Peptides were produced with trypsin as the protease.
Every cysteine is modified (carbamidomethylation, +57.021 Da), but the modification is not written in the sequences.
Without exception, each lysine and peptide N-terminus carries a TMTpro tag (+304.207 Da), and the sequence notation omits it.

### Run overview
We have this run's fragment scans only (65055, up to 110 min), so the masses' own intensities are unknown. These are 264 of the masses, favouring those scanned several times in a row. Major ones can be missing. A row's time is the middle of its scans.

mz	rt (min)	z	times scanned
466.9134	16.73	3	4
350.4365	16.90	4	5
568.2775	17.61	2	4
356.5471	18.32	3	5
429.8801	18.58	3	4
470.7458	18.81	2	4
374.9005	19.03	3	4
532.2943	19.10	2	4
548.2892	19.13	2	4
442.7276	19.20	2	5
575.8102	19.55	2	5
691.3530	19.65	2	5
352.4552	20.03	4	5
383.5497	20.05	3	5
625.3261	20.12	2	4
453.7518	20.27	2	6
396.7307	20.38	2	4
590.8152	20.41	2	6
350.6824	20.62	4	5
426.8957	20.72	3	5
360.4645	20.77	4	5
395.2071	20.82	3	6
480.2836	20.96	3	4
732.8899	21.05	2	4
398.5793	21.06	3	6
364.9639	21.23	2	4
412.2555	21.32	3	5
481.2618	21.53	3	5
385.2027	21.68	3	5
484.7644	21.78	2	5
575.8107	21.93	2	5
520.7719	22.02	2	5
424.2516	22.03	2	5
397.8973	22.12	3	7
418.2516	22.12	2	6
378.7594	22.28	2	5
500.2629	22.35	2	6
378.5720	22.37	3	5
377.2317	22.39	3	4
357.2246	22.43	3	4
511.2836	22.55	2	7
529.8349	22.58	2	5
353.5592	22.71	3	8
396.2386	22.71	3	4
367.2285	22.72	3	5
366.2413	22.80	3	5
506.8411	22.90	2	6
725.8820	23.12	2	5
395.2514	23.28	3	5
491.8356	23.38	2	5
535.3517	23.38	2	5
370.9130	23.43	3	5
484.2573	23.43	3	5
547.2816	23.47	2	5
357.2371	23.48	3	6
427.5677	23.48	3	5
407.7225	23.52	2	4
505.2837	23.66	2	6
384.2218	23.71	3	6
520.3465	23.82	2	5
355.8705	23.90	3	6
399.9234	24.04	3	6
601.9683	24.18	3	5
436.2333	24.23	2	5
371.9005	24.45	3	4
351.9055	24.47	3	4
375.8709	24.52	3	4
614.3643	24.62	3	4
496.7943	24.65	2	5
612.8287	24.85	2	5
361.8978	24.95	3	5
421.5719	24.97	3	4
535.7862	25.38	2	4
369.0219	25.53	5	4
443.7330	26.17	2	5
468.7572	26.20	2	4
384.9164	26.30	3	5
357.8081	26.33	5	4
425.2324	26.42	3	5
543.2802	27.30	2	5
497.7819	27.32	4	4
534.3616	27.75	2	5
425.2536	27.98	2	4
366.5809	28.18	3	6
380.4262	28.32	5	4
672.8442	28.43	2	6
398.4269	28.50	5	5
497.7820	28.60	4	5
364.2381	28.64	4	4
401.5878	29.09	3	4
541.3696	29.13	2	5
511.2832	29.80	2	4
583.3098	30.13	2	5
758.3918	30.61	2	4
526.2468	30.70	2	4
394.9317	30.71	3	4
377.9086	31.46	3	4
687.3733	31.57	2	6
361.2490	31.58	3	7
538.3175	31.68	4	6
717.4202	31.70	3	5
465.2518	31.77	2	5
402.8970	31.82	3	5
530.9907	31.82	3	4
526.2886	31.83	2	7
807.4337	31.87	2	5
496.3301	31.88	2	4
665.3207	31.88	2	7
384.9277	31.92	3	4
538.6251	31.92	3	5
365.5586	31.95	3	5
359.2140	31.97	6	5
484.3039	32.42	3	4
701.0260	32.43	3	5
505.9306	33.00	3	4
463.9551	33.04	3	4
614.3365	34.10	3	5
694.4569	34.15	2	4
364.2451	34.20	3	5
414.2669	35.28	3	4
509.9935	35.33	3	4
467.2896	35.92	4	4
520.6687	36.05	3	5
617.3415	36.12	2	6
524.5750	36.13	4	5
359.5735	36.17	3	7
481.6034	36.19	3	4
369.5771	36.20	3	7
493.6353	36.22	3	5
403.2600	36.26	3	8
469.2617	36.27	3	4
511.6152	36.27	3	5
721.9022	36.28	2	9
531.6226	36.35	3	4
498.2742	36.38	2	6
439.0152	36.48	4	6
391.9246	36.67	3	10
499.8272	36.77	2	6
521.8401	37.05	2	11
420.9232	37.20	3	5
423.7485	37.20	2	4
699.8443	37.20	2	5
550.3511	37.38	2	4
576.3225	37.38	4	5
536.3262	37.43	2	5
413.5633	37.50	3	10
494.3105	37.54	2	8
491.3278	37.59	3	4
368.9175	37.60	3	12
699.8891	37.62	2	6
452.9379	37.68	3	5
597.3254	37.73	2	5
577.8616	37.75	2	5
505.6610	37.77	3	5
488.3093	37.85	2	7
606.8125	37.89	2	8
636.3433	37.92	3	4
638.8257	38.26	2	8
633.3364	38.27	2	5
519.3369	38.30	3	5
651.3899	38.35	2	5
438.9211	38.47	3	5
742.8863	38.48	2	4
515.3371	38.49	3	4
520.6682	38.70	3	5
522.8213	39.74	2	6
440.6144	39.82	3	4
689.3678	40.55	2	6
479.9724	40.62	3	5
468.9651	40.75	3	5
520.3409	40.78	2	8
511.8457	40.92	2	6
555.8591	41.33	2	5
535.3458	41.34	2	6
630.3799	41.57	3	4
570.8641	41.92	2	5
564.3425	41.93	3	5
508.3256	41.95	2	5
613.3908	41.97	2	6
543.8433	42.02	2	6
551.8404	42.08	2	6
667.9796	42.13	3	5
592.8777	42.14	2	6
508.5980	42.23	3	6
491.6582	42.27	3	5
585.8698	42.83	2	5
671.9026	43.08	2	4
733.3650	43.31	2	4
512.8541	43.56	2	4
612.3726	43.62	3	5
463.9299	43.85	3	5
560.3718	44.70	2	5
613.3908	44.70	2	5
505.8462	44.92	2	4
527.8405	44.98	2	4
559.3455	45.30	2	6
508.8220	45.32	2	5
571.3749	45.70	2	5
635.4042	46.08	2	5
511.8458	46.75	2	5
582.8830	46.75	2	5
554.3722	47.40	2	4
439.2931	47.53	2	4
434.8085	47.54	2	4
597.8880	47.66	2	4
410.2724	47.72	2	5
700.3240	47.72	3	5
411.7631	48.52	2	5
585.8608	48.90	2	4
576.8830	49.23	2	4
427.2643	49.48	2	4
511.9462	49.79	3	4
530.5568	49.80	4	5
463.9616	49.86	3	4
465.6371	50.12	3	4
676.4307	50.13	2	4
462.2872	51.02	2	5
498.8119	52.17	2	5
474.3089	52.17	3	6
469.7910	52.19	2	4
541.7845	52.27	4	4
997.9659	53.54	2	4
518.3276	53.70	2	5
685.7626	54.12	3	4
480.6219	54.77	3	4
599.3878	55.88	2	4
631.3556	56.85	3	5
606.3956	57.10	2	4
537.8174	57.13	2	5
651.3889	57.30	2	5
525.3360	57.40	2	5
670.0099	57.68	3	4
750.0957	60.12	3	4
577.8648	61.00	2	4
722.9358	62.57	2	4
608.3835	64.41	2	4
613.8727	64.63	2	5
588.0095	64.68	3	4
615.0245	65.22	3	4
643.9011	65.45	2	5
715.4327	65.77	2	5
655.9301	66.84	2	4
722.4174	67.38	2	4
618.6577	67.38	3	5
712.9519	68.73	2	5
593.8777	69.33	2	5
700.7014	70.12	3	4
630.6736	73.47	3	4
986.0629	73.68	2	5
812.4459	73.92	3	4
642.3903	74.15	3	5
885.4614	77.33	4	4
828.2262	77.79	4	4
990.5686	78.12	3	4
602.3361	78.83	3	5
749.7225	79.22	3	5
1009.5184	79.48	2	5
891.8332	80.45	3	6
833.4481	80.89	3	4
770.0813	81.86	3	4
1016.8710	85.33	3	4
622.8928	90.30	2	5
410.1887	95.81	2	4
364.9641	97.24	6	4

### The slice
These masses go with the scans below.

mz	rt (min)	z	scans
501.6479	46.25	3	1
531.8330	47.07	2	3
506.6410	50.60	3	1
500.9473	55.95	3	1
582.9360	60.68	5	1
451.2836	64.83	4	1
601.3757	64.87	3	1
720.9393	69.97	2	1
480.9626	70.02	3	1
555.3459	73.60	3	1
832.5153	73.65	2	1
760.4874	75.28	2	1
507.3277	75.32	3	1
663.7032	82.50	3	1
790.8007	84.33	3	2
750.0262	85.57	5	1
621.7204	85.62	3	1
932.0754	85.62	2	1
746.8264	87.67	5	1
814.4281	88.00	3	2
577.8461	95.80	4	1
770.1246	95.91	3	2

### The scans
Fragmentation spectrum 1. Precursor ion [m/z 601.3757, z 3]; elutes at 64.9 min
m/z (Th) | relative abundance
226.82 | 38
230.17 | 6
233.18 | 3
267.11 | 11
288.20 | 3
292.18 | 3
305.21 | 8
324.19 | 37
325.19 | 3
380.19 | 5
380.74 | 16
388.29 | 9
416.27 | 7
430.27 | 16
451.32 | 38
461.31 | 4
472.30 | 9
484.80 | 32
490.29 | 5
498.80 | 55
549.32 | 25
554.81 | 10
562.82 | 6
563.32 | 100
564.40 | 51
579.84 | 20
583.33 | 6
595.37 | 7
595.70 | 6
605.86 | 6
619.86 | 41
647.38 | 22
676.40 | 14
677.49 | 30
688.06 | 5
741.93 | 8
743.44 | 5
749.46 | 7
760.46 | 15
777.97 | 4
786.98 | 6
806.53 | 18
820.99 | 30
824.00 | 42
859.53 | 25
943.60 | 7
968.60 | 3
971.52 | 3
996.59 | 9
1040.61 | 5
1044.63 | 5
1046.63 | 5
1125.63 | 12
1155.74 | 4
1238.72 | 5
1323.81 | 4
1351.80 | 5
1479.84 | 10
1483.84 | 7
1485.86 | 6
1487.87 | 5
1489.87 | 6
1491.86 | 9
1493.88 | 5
Interpretation: RADLVHEILK
P(correct): 0.99
Peak assignments:
267.11 → int. HE
305.21 → tag ion
324.19 → b3++
380.19 → int. HEI
380.74 → b4++
430.27 → b5++
451.32 → y1+
461.31 → b1+
472.30 → y5++
490.29 → b6-NH3++
498.80 → b6++
554.81 → b7-NH3++
563.32 → b7++
564.40 → y2+
595.37 → precursor-H2O+++
595.70 → precursor-NH3+++
619.86 → b8++
647.38 → b3+
676.40 → b9++
677.49 → y3+
743.44 → b4-NH3+
760.46 → b4+
806.53 → y4+
859.53 → b5+
943.60 → y5+
968.60 → a6+
996.59 → b6+
1125.63 → b7+
1155.74 → y7+
1238.72 → b8+
1323.81 → a9+
1351.80 → b9+

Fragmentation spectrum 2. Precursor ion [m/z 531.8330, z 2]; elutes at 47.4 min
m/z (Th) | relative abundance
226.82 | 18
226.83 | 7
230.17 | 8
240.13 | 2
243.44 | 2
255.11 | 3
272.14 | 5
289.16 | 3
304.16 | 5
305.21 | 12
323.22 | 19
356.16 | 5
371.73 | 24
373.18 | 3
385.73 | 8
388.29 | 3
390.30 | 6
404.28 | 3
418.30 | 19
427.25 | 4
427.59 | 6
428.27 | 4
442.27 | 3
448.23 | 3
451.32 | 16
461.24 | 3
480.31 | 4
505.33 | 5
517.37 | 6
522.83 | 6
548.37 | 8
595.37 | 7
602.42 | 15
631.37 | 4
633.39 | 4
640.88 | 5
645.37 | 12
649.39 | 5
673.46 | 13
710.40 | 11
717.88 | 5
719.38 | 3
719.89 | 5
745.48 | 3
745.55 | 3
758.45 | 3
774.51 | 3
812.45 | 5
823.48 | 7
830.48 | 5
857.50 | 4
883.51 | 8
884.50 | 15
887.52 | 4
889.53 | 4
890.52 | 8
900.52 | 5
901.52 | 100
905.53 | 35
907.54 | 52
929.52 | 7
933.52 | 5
Interpretation: IIAATNR
P(correct): 0.40
Close rivals: LIAATNR (prob. 0.35)
Peak assignments (first sequence):
272.14 → y2-NH3+
289.16 → y2+
305.21 → tag ion
373.18 → y3-NH3+
390.30 → a1+
418.30 → b1+
461.24 → y4+
522.83 → precursor-H2O++
602.42 → b3+
645.37 → y6+
673.46 → b4+
774.51 → b5+

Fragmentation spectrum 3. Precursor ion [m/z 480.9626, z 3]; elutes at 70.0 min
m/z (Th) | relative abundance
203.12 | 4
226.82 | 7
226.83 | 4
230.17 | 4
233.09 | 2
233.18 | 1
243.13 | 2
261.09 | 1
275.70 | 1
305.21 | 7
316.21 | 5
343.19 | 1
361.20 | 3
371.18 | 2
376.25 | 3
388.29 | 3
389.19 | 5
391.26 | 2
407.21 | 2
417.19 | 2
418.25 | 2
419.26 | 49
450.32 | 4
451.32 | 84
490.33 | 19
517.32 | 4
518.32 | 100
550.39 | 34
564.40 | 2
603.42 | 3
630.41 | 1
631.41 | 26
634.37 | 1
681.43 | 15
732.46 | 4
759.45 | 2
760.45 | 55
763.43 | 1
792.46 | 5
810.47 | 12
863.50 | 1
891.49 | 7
Interpretation: NVIEMVK
P(correct): 0.65
Close rivals: NVLEMVK (prob. 0.35)
Peak assignments (first sequence):
233.09 → int. EM-CO
243.13 → int. IE
261.09 → int. EM
275.70 → y2++
305.21 → tag ion
391.26 → a1+
419.26 → b1+
451.32 → y1+
490.33 → a2+
518.32 → b2+
550.39 → y2+
603.42 → a3+
631.41 → b3+
681.43 → y3+
760.45 → b4+
792.46 → y4-H2O+
810.47 → y4+
863.50 → a5+
891.49 → b5+

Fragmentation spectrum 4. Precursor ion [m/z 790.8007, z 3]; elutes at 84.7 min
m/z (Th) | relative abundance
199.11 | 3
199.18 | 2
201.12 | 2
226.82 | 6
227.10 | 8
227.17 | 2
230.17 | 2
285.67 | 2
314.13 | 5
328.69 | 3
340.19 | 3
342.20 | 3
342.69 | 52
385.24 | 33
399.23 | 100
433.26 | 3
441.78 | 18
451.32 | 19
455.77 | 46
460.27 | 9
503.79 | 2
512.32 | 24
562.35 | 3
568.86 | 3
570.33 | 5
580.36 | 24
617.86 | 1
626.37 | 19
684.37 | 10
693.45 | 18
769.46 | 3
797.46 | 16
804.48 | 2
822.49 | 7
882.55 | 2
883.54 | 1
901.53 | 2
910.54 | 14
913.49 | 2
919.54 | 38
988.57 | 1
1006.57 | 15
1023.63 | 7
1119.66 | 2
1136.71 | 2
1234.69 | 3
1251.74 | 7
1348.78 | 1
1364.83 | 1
Interpretation: HGANLILLDISPEIEK
P(correct): 0.99
Peak assignments:
199.11 → int. PE-CO
199.18 → int. LI-CO
201.12 → int. IS
227.10 → int. PE
227.17 → int. LI
285.67 → b3++
314.13 → int. SPE
340.19 → int. PEI
342.20 → int. LLD
342.69 → b4++
399.23 → b5++
451.32 → y1+
455.77 → b6++
460.27 → y5++
503.79 → y6++
512.32 → b7++
562.35 → y2-H2O+
568.86 → b8++
570.33 → b3+
580.36 → y2+
617.86 → b9-NH3++
626.37 → b9++
684.37 → b4+
693.45 → y3+
769.46 → a5+
797.46 → b5+
804.48 → y4-H2O+
822.49 → y4+
882.55 → a6+
901.53 → y5-H2O+
910.54 → b6+
919.54 → y5+
988.57 → y6-H2O+
1006.57 → y6+
1023.63 → b7+
1119.66 → y7+
1136.71 → b8+
1234.69 → y8+
1251.74 → b9+
1364.83 → b10+

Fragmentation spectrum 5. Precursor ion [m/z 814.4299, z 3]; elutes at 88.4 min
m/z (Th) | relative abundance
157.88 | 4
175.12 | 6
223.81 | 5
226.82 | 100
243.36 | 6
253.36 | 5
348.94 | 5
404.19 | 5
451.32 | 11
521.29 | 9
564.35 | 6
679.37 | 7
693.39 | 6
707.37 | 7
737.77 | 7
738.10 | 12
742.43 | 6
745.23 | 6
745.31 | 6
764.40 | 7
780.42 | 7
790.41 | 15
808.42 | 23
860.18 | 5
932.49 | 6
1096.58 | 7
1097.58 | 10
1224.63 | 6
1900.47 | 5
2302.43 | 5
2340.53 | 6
Interpretation: TDWTPLAQQFQQELYLR
P(correct): 0.99
Peak assignments:
175.12 → y1+
404.19 → int. QQF
521.29 → b2+
564.35 → y4+
679.37 → a3+
693.39 → y5+
707.37 → b3+
780.42 → a4+
790.41 → b4-H2O+
808.42 → b4+
932.49 → y7-NH3+
1096.58 → y8+
1224.63 → y9+

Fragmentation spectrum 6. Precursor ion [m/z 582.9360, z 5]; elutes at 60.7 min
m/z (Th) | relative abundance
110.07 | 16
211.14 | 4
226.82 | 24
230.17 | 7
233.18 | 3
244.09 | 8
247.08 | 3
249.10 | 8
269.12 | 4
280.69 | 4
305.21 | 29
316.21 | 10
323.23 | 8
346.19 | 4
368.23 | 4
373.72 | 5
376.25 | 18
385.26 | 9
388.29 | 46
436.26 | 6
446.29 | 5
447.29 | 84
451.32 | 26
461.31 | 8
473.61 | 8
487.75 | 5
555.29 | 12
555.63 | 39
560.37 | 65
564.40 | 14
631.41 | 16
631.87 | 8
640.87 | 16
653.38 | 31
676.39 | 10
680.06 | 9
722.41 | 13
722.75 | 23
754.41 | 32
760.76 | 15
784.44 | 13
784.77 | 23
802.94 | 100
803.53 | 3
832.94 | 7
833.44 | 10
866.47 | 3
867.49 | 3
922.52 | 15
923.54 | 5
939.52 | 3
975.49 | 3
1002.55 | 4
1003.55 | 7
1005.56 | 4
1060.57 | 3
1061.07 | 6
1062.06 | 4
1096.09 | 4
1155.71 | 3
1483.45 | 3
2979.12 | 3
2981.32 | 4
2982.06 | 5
Interpretation: AAIADGAKPSDLNRPGHVFPLR
P(correct): 0.99
Peak assignments:
110.07 → H immonium
211.14 → int. PL
244.09 → int. ADG
305.21 → tag ion
368.23 → y3-NH3+
376.25 → b1+
385.26 → y3+
447.29 → b2+
560.37 → b3+
631.41 → b4+
653.38 → y11++
676.39 → int. DGAK
722.41 → y17+++
722.75 → y17+++ iso1
754.41 → y13++
760.76 → b17+++
784.44 → y19+++
784.77 → y19+++ iso1
802.94 → y14++
922.52 → y8+

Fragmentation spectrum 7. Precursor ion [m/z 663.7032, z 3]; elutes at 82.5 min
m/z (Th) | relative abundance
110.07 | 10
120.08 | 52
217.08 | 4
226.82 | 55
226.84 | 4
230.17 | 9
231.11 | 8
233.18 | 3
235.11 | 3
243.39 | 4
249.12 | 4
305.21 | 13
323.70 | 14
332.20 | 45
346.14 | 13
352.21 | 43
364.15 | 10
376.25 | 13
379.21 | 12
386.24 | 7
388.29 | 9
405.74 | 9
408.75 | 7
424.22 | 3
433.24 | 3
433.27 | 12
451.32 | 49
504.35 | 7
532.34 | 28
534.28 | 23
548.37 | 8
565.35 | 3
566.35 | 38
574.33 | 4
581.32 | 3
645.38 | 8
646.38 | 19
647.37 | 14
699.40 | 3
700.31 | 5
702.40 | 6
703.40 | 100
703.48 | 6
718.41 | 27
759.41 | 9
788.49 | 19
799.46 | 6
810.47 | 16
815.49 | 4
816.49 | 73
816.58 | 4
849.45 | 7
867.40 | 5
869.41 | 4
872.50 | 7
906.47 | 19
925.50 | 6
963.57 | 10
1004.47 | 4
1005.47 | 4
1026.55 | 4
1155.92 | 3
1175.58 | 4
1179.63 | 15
Interpretation: AGVNGLFTDFPDK
P(correct): 0.99
Peak assignments:
120.08 → F immonium
217.08 → int. TD
231.11 → int. FT-H2O
249.12 → int. FT
305.21 → tag ion
332.20 → y3++
346.14 → int. FTD-H2O
364.15 → int. FTD
376.25 → b1+
405.74 → y4++
433.27 → b2+
451.32 → y1+
504.35 → a3+
532.34 → b3+
566.35 → y2+
646.38 → b4+
703.40 → b5+
788.49 → a6+
799.46 → b6-NH3+
810.47 → y4+
816.49 → b6+
925.50 → y5+
1026.55 → y6+
1179.63 → b9+

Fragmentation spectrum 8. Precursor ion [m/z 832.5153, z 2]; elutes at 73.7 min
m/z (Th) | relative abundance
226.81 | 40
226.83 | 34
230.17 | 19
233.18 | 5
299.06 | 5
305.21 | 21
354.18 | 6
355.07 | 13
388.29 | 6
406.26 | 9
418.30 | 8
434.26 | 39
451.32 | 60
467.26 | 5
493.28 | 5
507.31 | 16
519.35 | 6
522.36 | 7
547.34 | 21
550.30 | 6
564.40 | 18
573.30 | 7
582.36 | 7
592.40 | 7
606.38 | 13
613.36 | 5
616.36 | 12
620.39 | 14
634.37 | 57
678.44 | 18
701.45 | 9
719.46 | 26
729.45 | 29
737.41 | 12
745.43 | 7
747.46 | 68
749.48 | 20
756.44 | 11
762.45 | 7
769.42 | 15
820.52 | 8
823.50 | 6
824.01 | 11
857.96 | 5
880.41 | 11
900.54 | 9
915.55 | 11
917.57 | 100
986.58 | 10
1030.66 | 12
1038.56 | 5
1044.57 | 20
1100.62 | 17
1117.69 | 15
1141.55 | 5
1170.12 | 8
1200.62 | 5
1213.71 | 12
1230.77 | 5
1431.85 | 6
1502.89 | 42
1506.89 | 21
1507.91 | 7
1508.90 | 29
Interpretation: ELSLPAANLK
P(correct): 0.99
Peak assignments:
305.21 → tag ion
354.18 → int. PAAN
406.26 → a1+
434.26 → b1+
451.32 → y1+
467.26 → int. PAANL
519.35 → a2+
547.34 → b2+
564.40 → y2+
606.38 → a3+
616.36 → b3-H2O+
634.37 → b3+
678.44 → y3+
719.46 → a4+
729.45 → b4-H2O+
747.46 → b4+
749.48 → y4+
820.52 → y5+
823.50 → precursor-H2O++
824.01 → precursor-NH3++
900.54 → y6-NH3+
915.55 → b6+
917.57 → y6+
986.58 → b7+
1030.66 → y7+
1100.62 → b8+
1117.69 → y8+
1213.71 → b9+
1230.77 → y9+

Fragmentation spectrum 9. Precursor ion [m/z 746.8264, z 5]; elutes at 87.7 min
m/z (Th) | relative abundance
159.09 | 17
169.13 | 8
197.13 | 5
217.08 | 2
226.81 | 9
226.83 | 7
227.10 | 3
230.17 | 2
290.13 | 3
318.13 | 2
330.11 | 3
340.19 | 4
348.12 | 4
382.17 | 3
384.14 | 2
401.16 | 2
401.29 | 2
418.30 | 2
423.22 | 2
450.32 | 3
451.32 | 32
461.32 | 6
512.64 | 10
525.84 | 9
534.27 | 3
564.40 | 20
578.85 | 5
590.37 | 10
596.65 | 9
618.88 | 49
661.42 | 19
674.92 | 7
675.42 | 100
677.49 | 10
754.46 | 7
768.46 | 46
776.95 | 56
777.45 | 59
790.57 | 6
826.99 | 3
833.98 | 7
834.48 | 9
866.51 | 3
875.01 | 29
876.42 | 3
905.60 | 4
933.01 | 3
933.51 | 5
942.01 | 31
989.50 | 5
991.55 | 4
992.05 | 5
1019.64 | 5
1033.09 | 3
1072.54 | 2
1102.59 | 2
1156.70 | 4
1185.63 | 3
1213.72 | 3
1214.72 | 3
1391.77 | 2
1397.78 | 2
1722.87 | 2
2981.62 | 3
Interpretation: LKAEEGIWMTDVPVPELGHNDLLIK
P(correct): 0.99
Peak assignments:
159.09 → W immonium
169.13 → int. VP-CO
197.13 → int. VP
217.08 → int. TD
227.10 → int. PE
290.13 → int. WM-CO
318.13 → int. WM
330.11 → int. MTD-H2O
340.19 → int. PEL
348.12 → int. MTD
418.30 → b1+
423.22 → int. PVPE
451.32 → y1+
461.32 → b3++
525.84 → b4++
534.27 → int. PELGH
564.40 → y2+
578.85 → y7++
590.37 → b5++
618.88 → b6++
675.42 → b7++
677.49 → y3+
768.46 → b8++
776.95 → y11++
777.45 → y11++ iso1
790.57 → y4+
833.98 → b9++
834.48 → b9++ iso1
875.01 → y13++
905.60 → y5+
933.01 → b11-H2O++
933.51 → b11-NH3++
942.01 → b11++
991.55 → b12++
992.05 → b12++ iso1
1019.64 → y6+
1156.70 → y7+
1213.72 → y8+
1214.72 → y8+ iso1

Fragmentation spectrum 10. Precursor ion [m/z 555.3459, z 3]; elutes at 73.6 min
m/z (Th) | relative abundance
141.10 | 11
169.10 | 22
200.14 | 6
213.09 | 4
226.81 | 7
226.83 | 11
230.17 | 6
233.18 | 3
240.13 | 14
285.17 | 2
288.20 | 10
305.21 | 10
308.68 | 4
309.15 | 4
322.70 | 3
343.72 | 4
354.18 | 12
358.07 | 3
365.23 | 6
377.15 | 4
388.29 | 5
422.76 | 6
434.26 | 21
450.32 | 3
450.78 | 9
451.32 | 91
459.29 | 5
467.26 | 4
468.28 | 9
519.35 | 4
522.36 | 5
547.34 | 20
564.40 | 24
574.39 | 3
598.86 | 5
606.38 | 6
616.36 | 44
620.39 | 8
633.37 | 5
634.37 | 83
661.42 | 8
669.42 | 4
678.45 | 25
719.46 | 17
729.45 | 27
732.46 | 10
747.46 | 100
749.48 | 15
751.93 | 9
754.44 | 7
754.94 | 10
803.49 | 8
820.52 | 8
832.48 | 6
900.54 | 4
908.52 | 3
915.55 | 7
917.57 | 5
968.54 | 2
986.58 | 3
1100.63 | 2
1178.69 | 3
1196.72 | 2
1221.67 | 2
The same neutral mass as scan 8, in a different charge state and at about the same time. Recurring here: scan 8's b7+, b8+, y1+, y2+, y3+, y4+, y5+ and y6+.
Interpretation: ELSLPAANLK
P(correct): 0.99
Peak assignments:
141.10 → int. PA-CO
169.10 → int. PA
240.13 → int. PAA
305.21 → tag ion
354.18 → int. PAAN
434.26 → b1+
450.78 → y6-NH3++
451.32 → y1+
459.29 → y6++
467.26 → int. PAANL
519.35 → a2+
547.34 → b2+
564.40 → y2+
606.38 → a3+
616.36 → b3-H2O+
634.37 → b3+
661.42 → y3-NH3+
678.45 → y3+
719.46 → a4+
729.45 → b4-H2O+
732.46 → y4-NH3+
747.46 → b4+
749.48 → y4+
803.49 → y5-NH3+
820.52 → y5+
900.54 → y6-NH3+
915.55 → b6+
917.57 → y6+
986.58 → b7+
1100.63 → b8+

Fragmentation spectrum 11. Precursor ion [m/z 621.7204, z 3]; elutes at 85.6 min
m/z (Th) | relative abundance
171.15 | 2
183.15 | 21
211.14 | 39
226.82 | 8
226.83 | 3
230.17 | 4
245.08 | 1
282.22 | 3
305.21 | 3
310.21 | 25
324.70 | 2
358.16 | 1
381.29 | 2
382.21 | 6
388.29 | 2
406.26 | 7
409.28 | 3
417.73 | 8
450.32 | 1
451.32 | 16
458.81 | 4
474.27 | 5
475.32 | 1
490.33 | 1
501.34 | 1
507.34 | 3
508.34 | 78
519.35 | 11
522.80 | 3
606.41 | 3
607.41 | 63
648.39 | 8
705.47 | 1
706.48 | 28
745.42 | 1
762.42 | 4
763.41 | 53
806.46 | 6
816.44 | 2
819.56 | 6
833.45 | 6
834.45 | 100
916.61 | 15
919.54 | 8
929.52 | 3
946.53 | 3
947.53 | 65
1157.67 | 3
Interpretation: TLEDAIPLVVGK
P(correct): 0.99
Peak assignments:
183.15 → int. IP-CO
211.14 → int. IP
245.08 → int. ED
305.21 → tag ion
310.21 → int. PLV
358.16 → int. LED
406.26 → b1+
409.28 → int. PLVV
451.32 → y1+
458.81 → y6++
501.34 → b2-H2O+
508.34 → y2+
519.35 → b2+
607.41 → y3+
648.39 → b3+
706.48 → y4+
763.41 → b4+
806.46 → a5+
816.44 → b5-H2O+
819.56 → y5+
834.45 → b5+
916.61 → y6+
919.54 → a6+
929.52 → b6-H2O+
947.53 → b6+
1157.67 → b8+

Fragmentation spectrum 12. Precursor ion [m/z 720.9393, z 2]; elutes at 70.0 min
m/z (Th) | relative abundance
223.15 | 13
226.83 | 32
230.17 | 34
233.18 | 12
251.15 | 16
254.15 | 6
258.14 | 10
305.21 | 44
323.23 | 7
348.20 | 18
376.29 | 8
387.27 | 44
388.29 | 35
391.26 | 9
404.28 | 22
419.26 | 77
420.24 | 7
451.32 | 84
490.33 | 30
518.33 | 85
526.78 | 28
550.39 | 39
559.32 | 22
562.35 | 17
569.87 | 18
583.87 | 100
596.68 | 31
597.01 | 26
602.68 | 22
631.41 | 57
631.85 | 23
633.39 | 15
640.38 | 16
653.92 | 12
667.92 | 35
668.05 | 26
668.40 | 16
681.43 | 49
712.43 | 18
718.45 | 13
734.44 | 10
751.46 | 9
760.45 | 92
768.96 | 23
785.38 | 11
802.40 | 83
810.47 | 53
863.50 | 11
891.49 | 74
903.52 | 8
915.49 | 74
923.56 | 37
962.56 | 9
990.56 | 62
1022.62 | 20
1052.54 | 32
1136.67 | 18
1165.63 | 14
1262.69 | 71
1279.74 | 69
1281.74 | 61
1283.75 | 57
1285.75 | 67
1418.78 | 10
Interpretation: NVIEMVK
P(correct): 0.65
Close rivals: NVLEMVK (prob. 0.35)
Peak assignments (first sequence):
305.21 → tag ion
391.26 → a1+
419.26 → b1+
451.32 → y1+
490.33 → a2+
518.33 → b2+
550.39 → y2+
631.41 → b3+
681.43 → y3+
712.43 → precursor-NH3++
760.45 → b4+
810.47 → y4+
863.50 → a5+
891.49 → b5+
923.56 → y5+
962.56 → a6+
990.56 → b6+
1022.62 → y6+

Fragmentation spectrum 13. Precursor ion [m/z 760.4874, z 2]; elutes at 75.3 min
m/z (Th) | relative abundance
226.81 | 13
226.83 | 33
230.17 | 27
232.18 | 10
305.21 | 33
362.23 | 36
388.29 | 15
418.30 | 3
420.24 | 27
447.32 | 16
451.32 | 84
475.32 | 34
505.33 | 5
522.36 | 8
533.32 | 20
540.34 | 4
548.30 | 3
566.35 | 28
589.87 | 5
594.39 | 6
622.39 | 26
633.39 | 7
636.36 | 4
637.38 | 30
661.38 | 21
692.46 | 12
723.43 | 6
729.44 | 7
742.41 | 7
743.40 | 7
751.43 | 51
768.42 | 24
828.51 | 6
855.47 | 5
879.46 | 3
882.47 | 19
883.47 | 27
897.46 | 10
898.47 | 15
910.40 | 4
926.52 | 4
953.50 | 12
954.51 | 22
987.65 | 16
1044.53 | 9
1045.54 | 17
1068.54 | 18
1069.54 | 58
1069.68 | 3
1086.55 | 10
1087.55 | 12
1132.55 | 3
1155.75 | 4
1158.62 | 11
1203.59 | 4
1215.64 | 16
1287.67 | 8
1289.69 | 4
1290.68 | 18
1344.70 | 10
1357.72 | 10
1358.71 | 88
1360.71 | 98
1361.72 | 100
Interpretation: DIPVVGLAK
P(correct): 0.99
Peak assignments:
305.21 → tag ion
420.24 → b1+
451.32 → y1+
505.33 → a2+
522.36 → y2+
533.32 → b2+
692.46 → y4+
729.44 → b4+
828.51 → b5+
987.65 → y7+
Likely also present: GLFEMADK, 2+, precursor 759.93. Ions: b2+ 475.32, y2+ 566.35, b3+ 622.39, y3+ 637.38, b4+ 751.43, y4+ 768.42, b5+ 882.47, y5+ 897.46, b6+ 953.50, y6+ 1044.53, b7+ 1068.54

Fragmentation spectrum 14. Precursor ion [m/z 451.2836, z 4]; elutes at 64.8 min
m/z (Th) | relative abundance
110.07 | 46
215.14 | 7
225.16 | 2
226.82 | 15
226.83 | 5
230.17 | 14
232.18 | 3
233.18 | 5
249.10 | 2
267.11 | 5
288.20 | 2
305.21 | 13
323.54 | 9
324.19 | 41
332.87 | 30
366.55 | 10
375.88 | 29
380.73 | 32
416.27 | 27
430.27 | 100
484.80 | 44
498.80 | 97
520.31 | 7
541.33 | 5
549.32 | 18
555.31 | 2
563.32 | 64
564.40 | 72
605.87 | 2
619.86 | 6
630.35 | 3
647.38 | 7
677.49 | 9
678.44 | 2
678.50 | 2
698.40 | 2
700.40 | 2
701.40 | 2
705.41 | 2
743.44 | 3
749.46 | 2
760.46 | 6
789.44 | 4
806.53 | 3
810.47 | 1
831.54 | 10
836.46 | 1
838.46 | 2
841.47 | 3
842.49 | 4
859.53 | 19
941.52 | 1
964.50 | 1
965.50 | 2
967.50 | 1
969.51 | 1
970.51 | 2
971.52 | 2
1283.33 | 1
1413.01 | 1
The same neutral mass as scan 1, in a different charge state and at about the same time. The peaks in common include that scan's b5+, b5++, b6++, b7++, b8++, y2+, y3+ and y4+.
Interpretation: RADLVHEILK
P(correct): 0.99
Peak assignments:
110.07 → H immonium
249.10 → int. HE-H2O
267.11 → int. HE
305.21 → tag ion
324.19 → b3++
332.87 → b6+++
375.88 → b7+++
380.73 → b4++
430.27 → b5++
498.80 → b6++
563.32 → b7++
564.40 → y2+
619.86 → b8++
630.35 → b3-NH3+
647.38 → b3+
677.49 → y3+
743.44 → b4-NH3+
760.46 → b4+
806.53 → y4+
831.54 → a5+
859.53 → b5+

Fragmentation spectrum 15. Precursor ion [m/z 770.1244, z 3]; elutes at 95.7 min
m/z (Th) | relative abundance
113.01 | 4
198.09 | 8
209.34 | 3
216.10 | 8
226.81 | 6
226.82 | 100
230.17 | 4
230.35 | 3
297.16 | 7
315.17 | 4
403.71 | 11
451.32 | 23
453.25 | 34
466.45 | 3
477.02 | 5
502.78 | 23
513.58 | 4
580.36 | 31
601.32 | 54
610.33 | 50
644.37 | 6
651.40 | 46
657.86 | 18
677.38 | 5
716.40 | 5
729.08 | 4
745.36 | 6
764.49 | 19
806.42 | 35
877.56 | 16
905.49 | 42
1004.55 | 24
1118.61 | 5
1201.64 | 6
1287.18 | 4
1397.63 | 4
Interpretation: GVSEEVVNTLVLLAEK
P(correct): 0.99
Peak assignments:
198.09 → int. NT-H2O
216.10 → int. NT
297.16 → int. VNT-H2O
315.17 → int. VNT
451.32 → y1+
580.36 → y2+
651.40 → y3+
677.38 → b4+
764.49 → y4+
806.42 → b5+
877.56 → y5+
905.49 → b6+
1004.55 → b7+
1118.61 → b8+
1201.64 → b9-H2O+

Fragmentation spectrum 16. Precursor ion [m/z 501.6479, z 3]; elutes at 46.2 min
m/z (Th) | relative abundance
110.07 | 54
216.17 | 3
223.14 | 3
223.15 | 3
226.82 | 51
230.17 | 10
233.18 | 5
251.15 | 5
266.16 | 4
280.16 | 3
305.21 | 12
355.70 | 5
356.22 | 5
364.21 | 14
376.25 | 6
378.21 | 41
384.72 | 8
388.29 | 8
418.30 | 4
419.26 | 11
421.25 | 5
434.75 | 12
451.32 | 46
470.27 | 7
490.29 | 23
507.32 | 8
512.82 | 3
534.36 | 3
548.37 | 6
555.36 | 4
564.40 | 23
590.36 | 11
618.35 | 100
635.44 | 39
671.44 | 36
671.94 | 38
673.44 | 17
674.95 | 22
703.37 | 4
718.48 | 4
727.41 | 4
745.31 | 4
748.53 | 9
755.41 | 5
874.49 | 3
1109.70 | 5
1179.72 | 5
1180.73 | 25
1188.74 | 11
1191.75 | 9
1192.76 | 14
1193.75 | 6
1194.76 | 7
Interpretation: NAQHLAIK
P(correct): 0.99
Peak assignments:
110.07 → H immonium
223.15 → int. HL-CO
251.15 → int. HL
305.21 → tag ion
378.21 → b4++
419.26 → b1+
434.75 → b5++
451.32 → y1+
470.27 → b6++
490.29 → b2+
507.32 → y6++
564.40 → y2+
590.36 → a3+
618.35 → b3+
635.44 → y3+
727.41 → a4+
748.53 → y4+
755.41 → b4+

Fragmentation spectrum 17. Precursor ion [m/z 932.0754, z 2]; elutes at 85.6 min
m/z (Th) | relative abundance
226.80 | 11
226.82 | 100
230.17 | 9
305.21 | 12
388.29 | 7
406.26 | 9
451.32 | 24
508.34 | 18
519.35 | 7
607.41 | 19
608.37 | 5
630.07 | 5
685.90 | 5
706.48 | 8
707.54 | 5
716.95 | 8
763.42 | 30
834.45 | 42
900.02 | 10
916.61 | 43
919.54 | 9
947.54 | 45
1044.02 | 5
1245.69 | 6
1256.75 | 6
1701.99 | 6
The same neutral mass as scan 11, in a different charge state and at about the same time. The peaks in common include that scan's b4+, b5+, b6+, y1+, y2+, y3+, y4+ and y6+.
Interpretation: TLEDAIPLVVGK
P(correct): 0.99
Peak assignments:
305.21 → tag ion
406.26 → b1+
451.32 → y1+
508.34 → y2+
519.35 → b2+
607.41 → y3+
706.48 → y4+
763.42 → b4+
834.45 → b5+
916.61 → y6+
919.54 → a6+
947.54 → b6+
1256.75 → b9+

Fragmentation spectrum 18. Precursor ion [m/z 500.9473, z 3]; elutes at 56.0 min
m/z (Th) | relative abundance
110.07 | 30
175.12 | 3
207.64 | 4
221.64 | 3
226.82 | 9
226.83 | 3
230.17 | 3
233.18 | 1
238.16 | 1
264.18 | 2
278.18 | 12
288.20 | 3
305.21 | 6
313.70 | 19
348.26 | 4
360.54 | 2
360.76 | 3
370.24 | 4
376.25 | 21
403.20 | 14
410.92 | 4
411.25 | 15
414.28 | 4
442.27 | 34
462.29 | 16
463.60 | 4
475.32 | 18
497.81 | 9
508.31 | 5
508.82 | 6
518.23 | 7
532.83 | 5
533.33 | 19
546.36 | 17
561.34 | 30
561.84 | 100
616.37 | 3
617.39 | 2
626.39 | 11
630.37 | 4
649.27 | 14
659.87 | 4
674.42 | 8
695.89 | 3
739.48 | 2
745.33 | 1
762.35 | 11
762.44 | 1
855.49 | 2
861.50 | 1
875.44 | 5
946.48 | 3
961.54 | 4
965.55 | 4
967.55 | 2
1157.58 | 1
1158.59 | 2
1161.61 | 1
Interpretation: HIAIIMDGNGR
P(correct): 0.99
Peak assignments:
110.07 → H immonium
175.12 → y1+
221.64 → b1++
278.18 → b2++
305.21 → tag ion
313.70 → b3++
370.24 → b4++
403.20 → y4+
414.28 → a1+
442.27 → b1+
518.23 → y5+
626.39 → b3+
649.27 → y6+
739.48 → b4+
745.33 → y7-NH3+
762.35 → y7+
875.44 → y8+
946.48 → y9+

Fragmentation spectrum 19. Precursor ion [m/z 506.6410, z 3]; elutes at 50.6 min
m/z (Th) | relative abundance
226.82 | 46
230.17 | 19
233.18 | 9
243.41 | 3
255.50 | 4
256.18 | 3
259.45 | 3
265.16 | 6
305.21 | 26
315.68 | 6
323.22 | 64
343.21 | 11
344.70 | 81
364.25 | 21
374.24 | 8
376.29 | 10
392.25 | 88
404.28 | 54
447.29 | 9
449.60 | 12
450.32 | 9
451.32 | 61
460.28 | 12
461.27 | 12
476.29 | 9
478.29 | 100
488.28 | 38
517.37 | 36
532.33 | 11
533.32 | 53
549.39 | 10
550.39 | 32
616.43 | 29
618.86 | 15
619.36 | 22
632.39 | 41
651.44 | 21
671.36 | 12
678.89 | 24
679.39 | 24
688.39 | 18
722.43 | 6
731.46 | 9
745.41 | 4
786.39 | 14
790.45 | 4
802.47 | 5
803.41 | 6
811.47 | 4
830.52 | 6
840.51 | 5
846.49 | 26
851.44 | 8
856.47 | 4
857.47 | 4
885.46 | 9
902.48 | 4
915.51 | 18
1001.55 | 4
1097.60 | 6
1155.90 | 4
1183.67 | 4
Interpretation: VLVVDGGGSVRR
P(correct): 0.90
Peak assignments:
305.21 → tag ion
343.21 → int. SVR
344.70 → y7++
376.29 → a1+
404.28 → b1+
517.37 → b2+
616.43 → b3+
671.36 → y7-NH3+
688.39 → y7+
786.39 → y8-NH3+
803.41 → y8+
830.52 → b5+
885.46 → y9-NH3+
902.48 → y9+
1001.55 → y10+
1097.60 → y11-NH3+

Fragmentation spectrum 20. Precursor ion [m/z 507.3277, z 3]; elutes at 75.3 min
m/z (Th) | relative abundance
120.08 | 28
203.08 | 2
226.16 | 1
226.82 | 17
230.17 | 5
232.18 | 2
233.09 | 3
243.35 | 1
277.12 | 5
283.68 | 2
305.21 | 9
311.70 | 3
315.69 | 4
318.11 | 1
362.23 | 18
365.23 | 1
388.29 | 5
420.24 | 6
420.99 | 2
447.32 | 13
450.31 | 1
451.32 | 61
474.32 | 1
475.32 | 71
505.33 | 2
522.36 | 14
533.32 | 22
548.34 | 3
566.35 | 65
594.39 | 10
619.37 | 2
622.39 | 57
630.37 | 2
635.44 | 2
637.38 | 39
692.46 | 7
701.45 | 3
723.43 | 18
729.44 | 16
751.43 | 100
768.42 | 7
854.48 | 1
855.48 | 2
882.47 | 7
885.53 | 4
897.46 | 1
The same neutral mass as scan 13, at another charge and at about the same time. Recurring here: scan 13's b1+, b2+, b4+, y1+, y2+ and y4+.
Interpretation: DIPVVGLAK
P(correct): 0.99
Peak assignments:
226.16 → y1++
305.21 → tag ion
420.24 → b1+
451.32 → y1+
505.33 → a2+
522.36 → y2+
533.32 → b2+
630.37 → b3+
635.44 → y3+
692.46 → y4+
701.45 → a4+
729.44 → b4+
885.53 → b6+
Likely also present: GLFEMADK, 3+, precursor 506.95. Ions: b2+ 475.32, y2+ 566.35, b3+ 622.39, y3+ 637.38, b4+ 751.43, y4+ 768.42, b5+ 882.47, y5+ 897.46

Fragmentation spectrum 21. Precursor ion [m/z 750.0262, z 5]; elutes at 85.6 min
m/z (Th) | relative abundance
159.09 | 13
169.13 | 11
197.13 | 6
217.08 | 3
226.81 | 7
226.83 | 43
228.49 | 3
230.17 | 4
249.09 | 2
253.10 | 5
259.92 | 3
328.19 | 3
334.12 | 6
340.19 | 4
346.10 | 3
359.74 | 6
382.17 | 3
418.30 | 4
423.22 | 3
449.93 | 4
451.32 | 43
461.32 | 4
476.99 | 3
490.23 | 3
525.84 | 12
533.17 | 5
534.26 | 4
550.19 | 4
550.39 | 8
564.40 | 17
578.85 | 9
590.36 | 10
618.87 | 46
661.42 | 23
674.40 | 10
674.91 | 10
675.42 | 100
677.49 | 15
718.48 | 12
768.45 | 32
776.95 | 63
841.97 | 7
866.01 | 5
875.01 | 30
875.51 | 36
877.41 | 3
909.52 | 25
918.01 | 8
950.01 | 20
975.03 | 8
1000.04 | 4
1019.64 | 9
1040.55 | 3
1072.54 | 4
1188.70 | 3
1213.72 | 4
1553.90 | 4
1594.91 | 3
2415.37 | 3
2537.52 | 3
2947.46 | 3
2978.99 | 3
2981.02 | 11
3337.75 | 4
Compared with scan 9, this peptide measures about 16.00 Da heavier. Recurring here: scan 9's y1+, y2+, y3+, y6+, y7++, y8+, y11++ and y13++. Shifted by that mass, divided by the ion's charge: scan 9's b9++ to 841.97, b11++ to 950.01.
Interpretation: LKAEEGIWM(+15.99)TDVPVPELGHNDLLIK
P(correct): 0.99
Peak assignments:
159.09 → W immonium
169.13 → int. VP-CO
197.13 → int. VP
217.08 → int. TD
249.09 → int. M(+15.99)T
334.12 → int. WM(+15.99)
340.19 → int. PEL
418.30 → b1+
423.22 → int. PVPE
451.32 → y1+
461.32 → b3++
525.84 → b4++
534.26 → int. PELGH
550.19 → int. WM(+15.99)TD
564.40 → y2+
578.85 → y7++
590.36 → b5++
618.87 → b6++
675.42 → b7++
677.49 → y3+
768.45 → b8++
776.95 → y11++
841.97 → b9++
866.01 → y13-H2O++
875.01 → y13++
875.51 → y13++ iso1
950.01 → b11++
1019.64 → y6+
1213.72 → y8+

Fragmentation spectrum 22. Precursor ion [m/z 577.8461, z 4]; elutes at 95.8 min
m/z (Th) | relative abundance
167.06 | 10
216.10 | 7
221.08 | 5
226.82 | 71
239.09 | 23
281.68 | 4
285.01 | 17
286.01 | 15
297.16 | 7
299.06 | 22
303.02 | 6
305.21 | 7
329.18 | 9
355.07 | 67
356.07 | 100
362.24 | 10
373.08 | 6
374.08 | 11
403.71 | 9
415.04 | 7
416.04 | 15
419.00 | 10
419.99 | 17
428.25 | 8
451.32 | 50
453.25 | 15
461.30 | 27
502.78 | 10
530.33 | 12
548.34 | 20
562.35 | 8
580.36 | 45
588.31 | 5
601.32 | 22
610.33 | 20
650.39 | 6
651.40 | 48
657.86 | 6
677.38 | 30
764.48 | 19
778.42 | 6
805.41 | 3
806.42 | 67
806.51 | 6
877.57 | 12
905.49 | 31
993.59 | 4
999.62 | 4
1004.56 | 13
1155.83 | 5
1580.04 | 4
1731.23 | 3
The same neutral mass as scan 15, in a different charge state and at about the same time. Recurring here: that scan's b5+, b6+, b7+, y1+, y2+, y3+, y4+ and y5+.
Interpretation: GVSEEVVNTLVLLAEK
P(correct): 0.99
Peak assignments:
216.10 → int. NT
281.68 → y2-H2O++
305.21 → tag ion
329.18 → int. NTL
362.24 → b1+
428.25 → int. VNTL
451.32 → y1+
461.30 → b2+
530.33 → b3-H2O+
548.34 → b3+
562.35 → y2-H2O+
580.36 → y2+
651.40 → y3+
677.38 → b4+
764.48 → y4+
778.42 → a5+
806.42 → b5+
877.57 → y5+
905.49 → b6+
1004.56 → b7+

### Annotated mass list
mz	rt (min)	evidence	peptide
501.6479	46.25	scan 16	NAQHLAIK
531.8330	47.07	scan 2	IIAATNR (only a guess)
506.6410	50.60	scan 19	VLVVDGGGSVRR
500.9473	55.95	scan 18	HIAIIMDGNGR
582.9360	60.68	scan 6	AAIADGAKPSDLNRPGHVFPLR
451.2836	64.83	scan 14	RADLVHEILK
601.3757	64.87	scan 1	RADLVHEILK
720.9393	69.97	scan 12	NVIEMVK (I or L uncertain)
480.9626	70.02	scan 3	NVIEMVK (I or L uncertain)
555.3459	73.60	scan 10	ELSLPAANLK
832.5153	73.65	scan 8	ELSLPAANLK
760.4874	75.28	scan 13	DIPVVGLAK
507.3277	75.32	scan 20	DIPVVGLAK
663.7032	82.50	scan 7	AGVNGLFTDFPDK
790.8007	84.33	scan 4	HGANLILLDISPEIEK
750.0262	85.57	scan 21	LKAEEGIWM(+15.99)TDVPVPELGHNDLLIK
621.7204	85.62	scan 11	TLEDAIPLVVGK
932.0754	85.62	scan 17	TLEDAIPLVVGK
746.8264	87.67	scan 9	LKAEEGIWMTDVPVPELGHNDLLIK
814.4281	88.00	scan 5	TDWTPLAQQFQQELYLR
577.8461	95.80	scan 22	GVSEEVVNTLVLLAEK
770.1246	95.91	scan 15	GVSEEVVNTLVLLAEK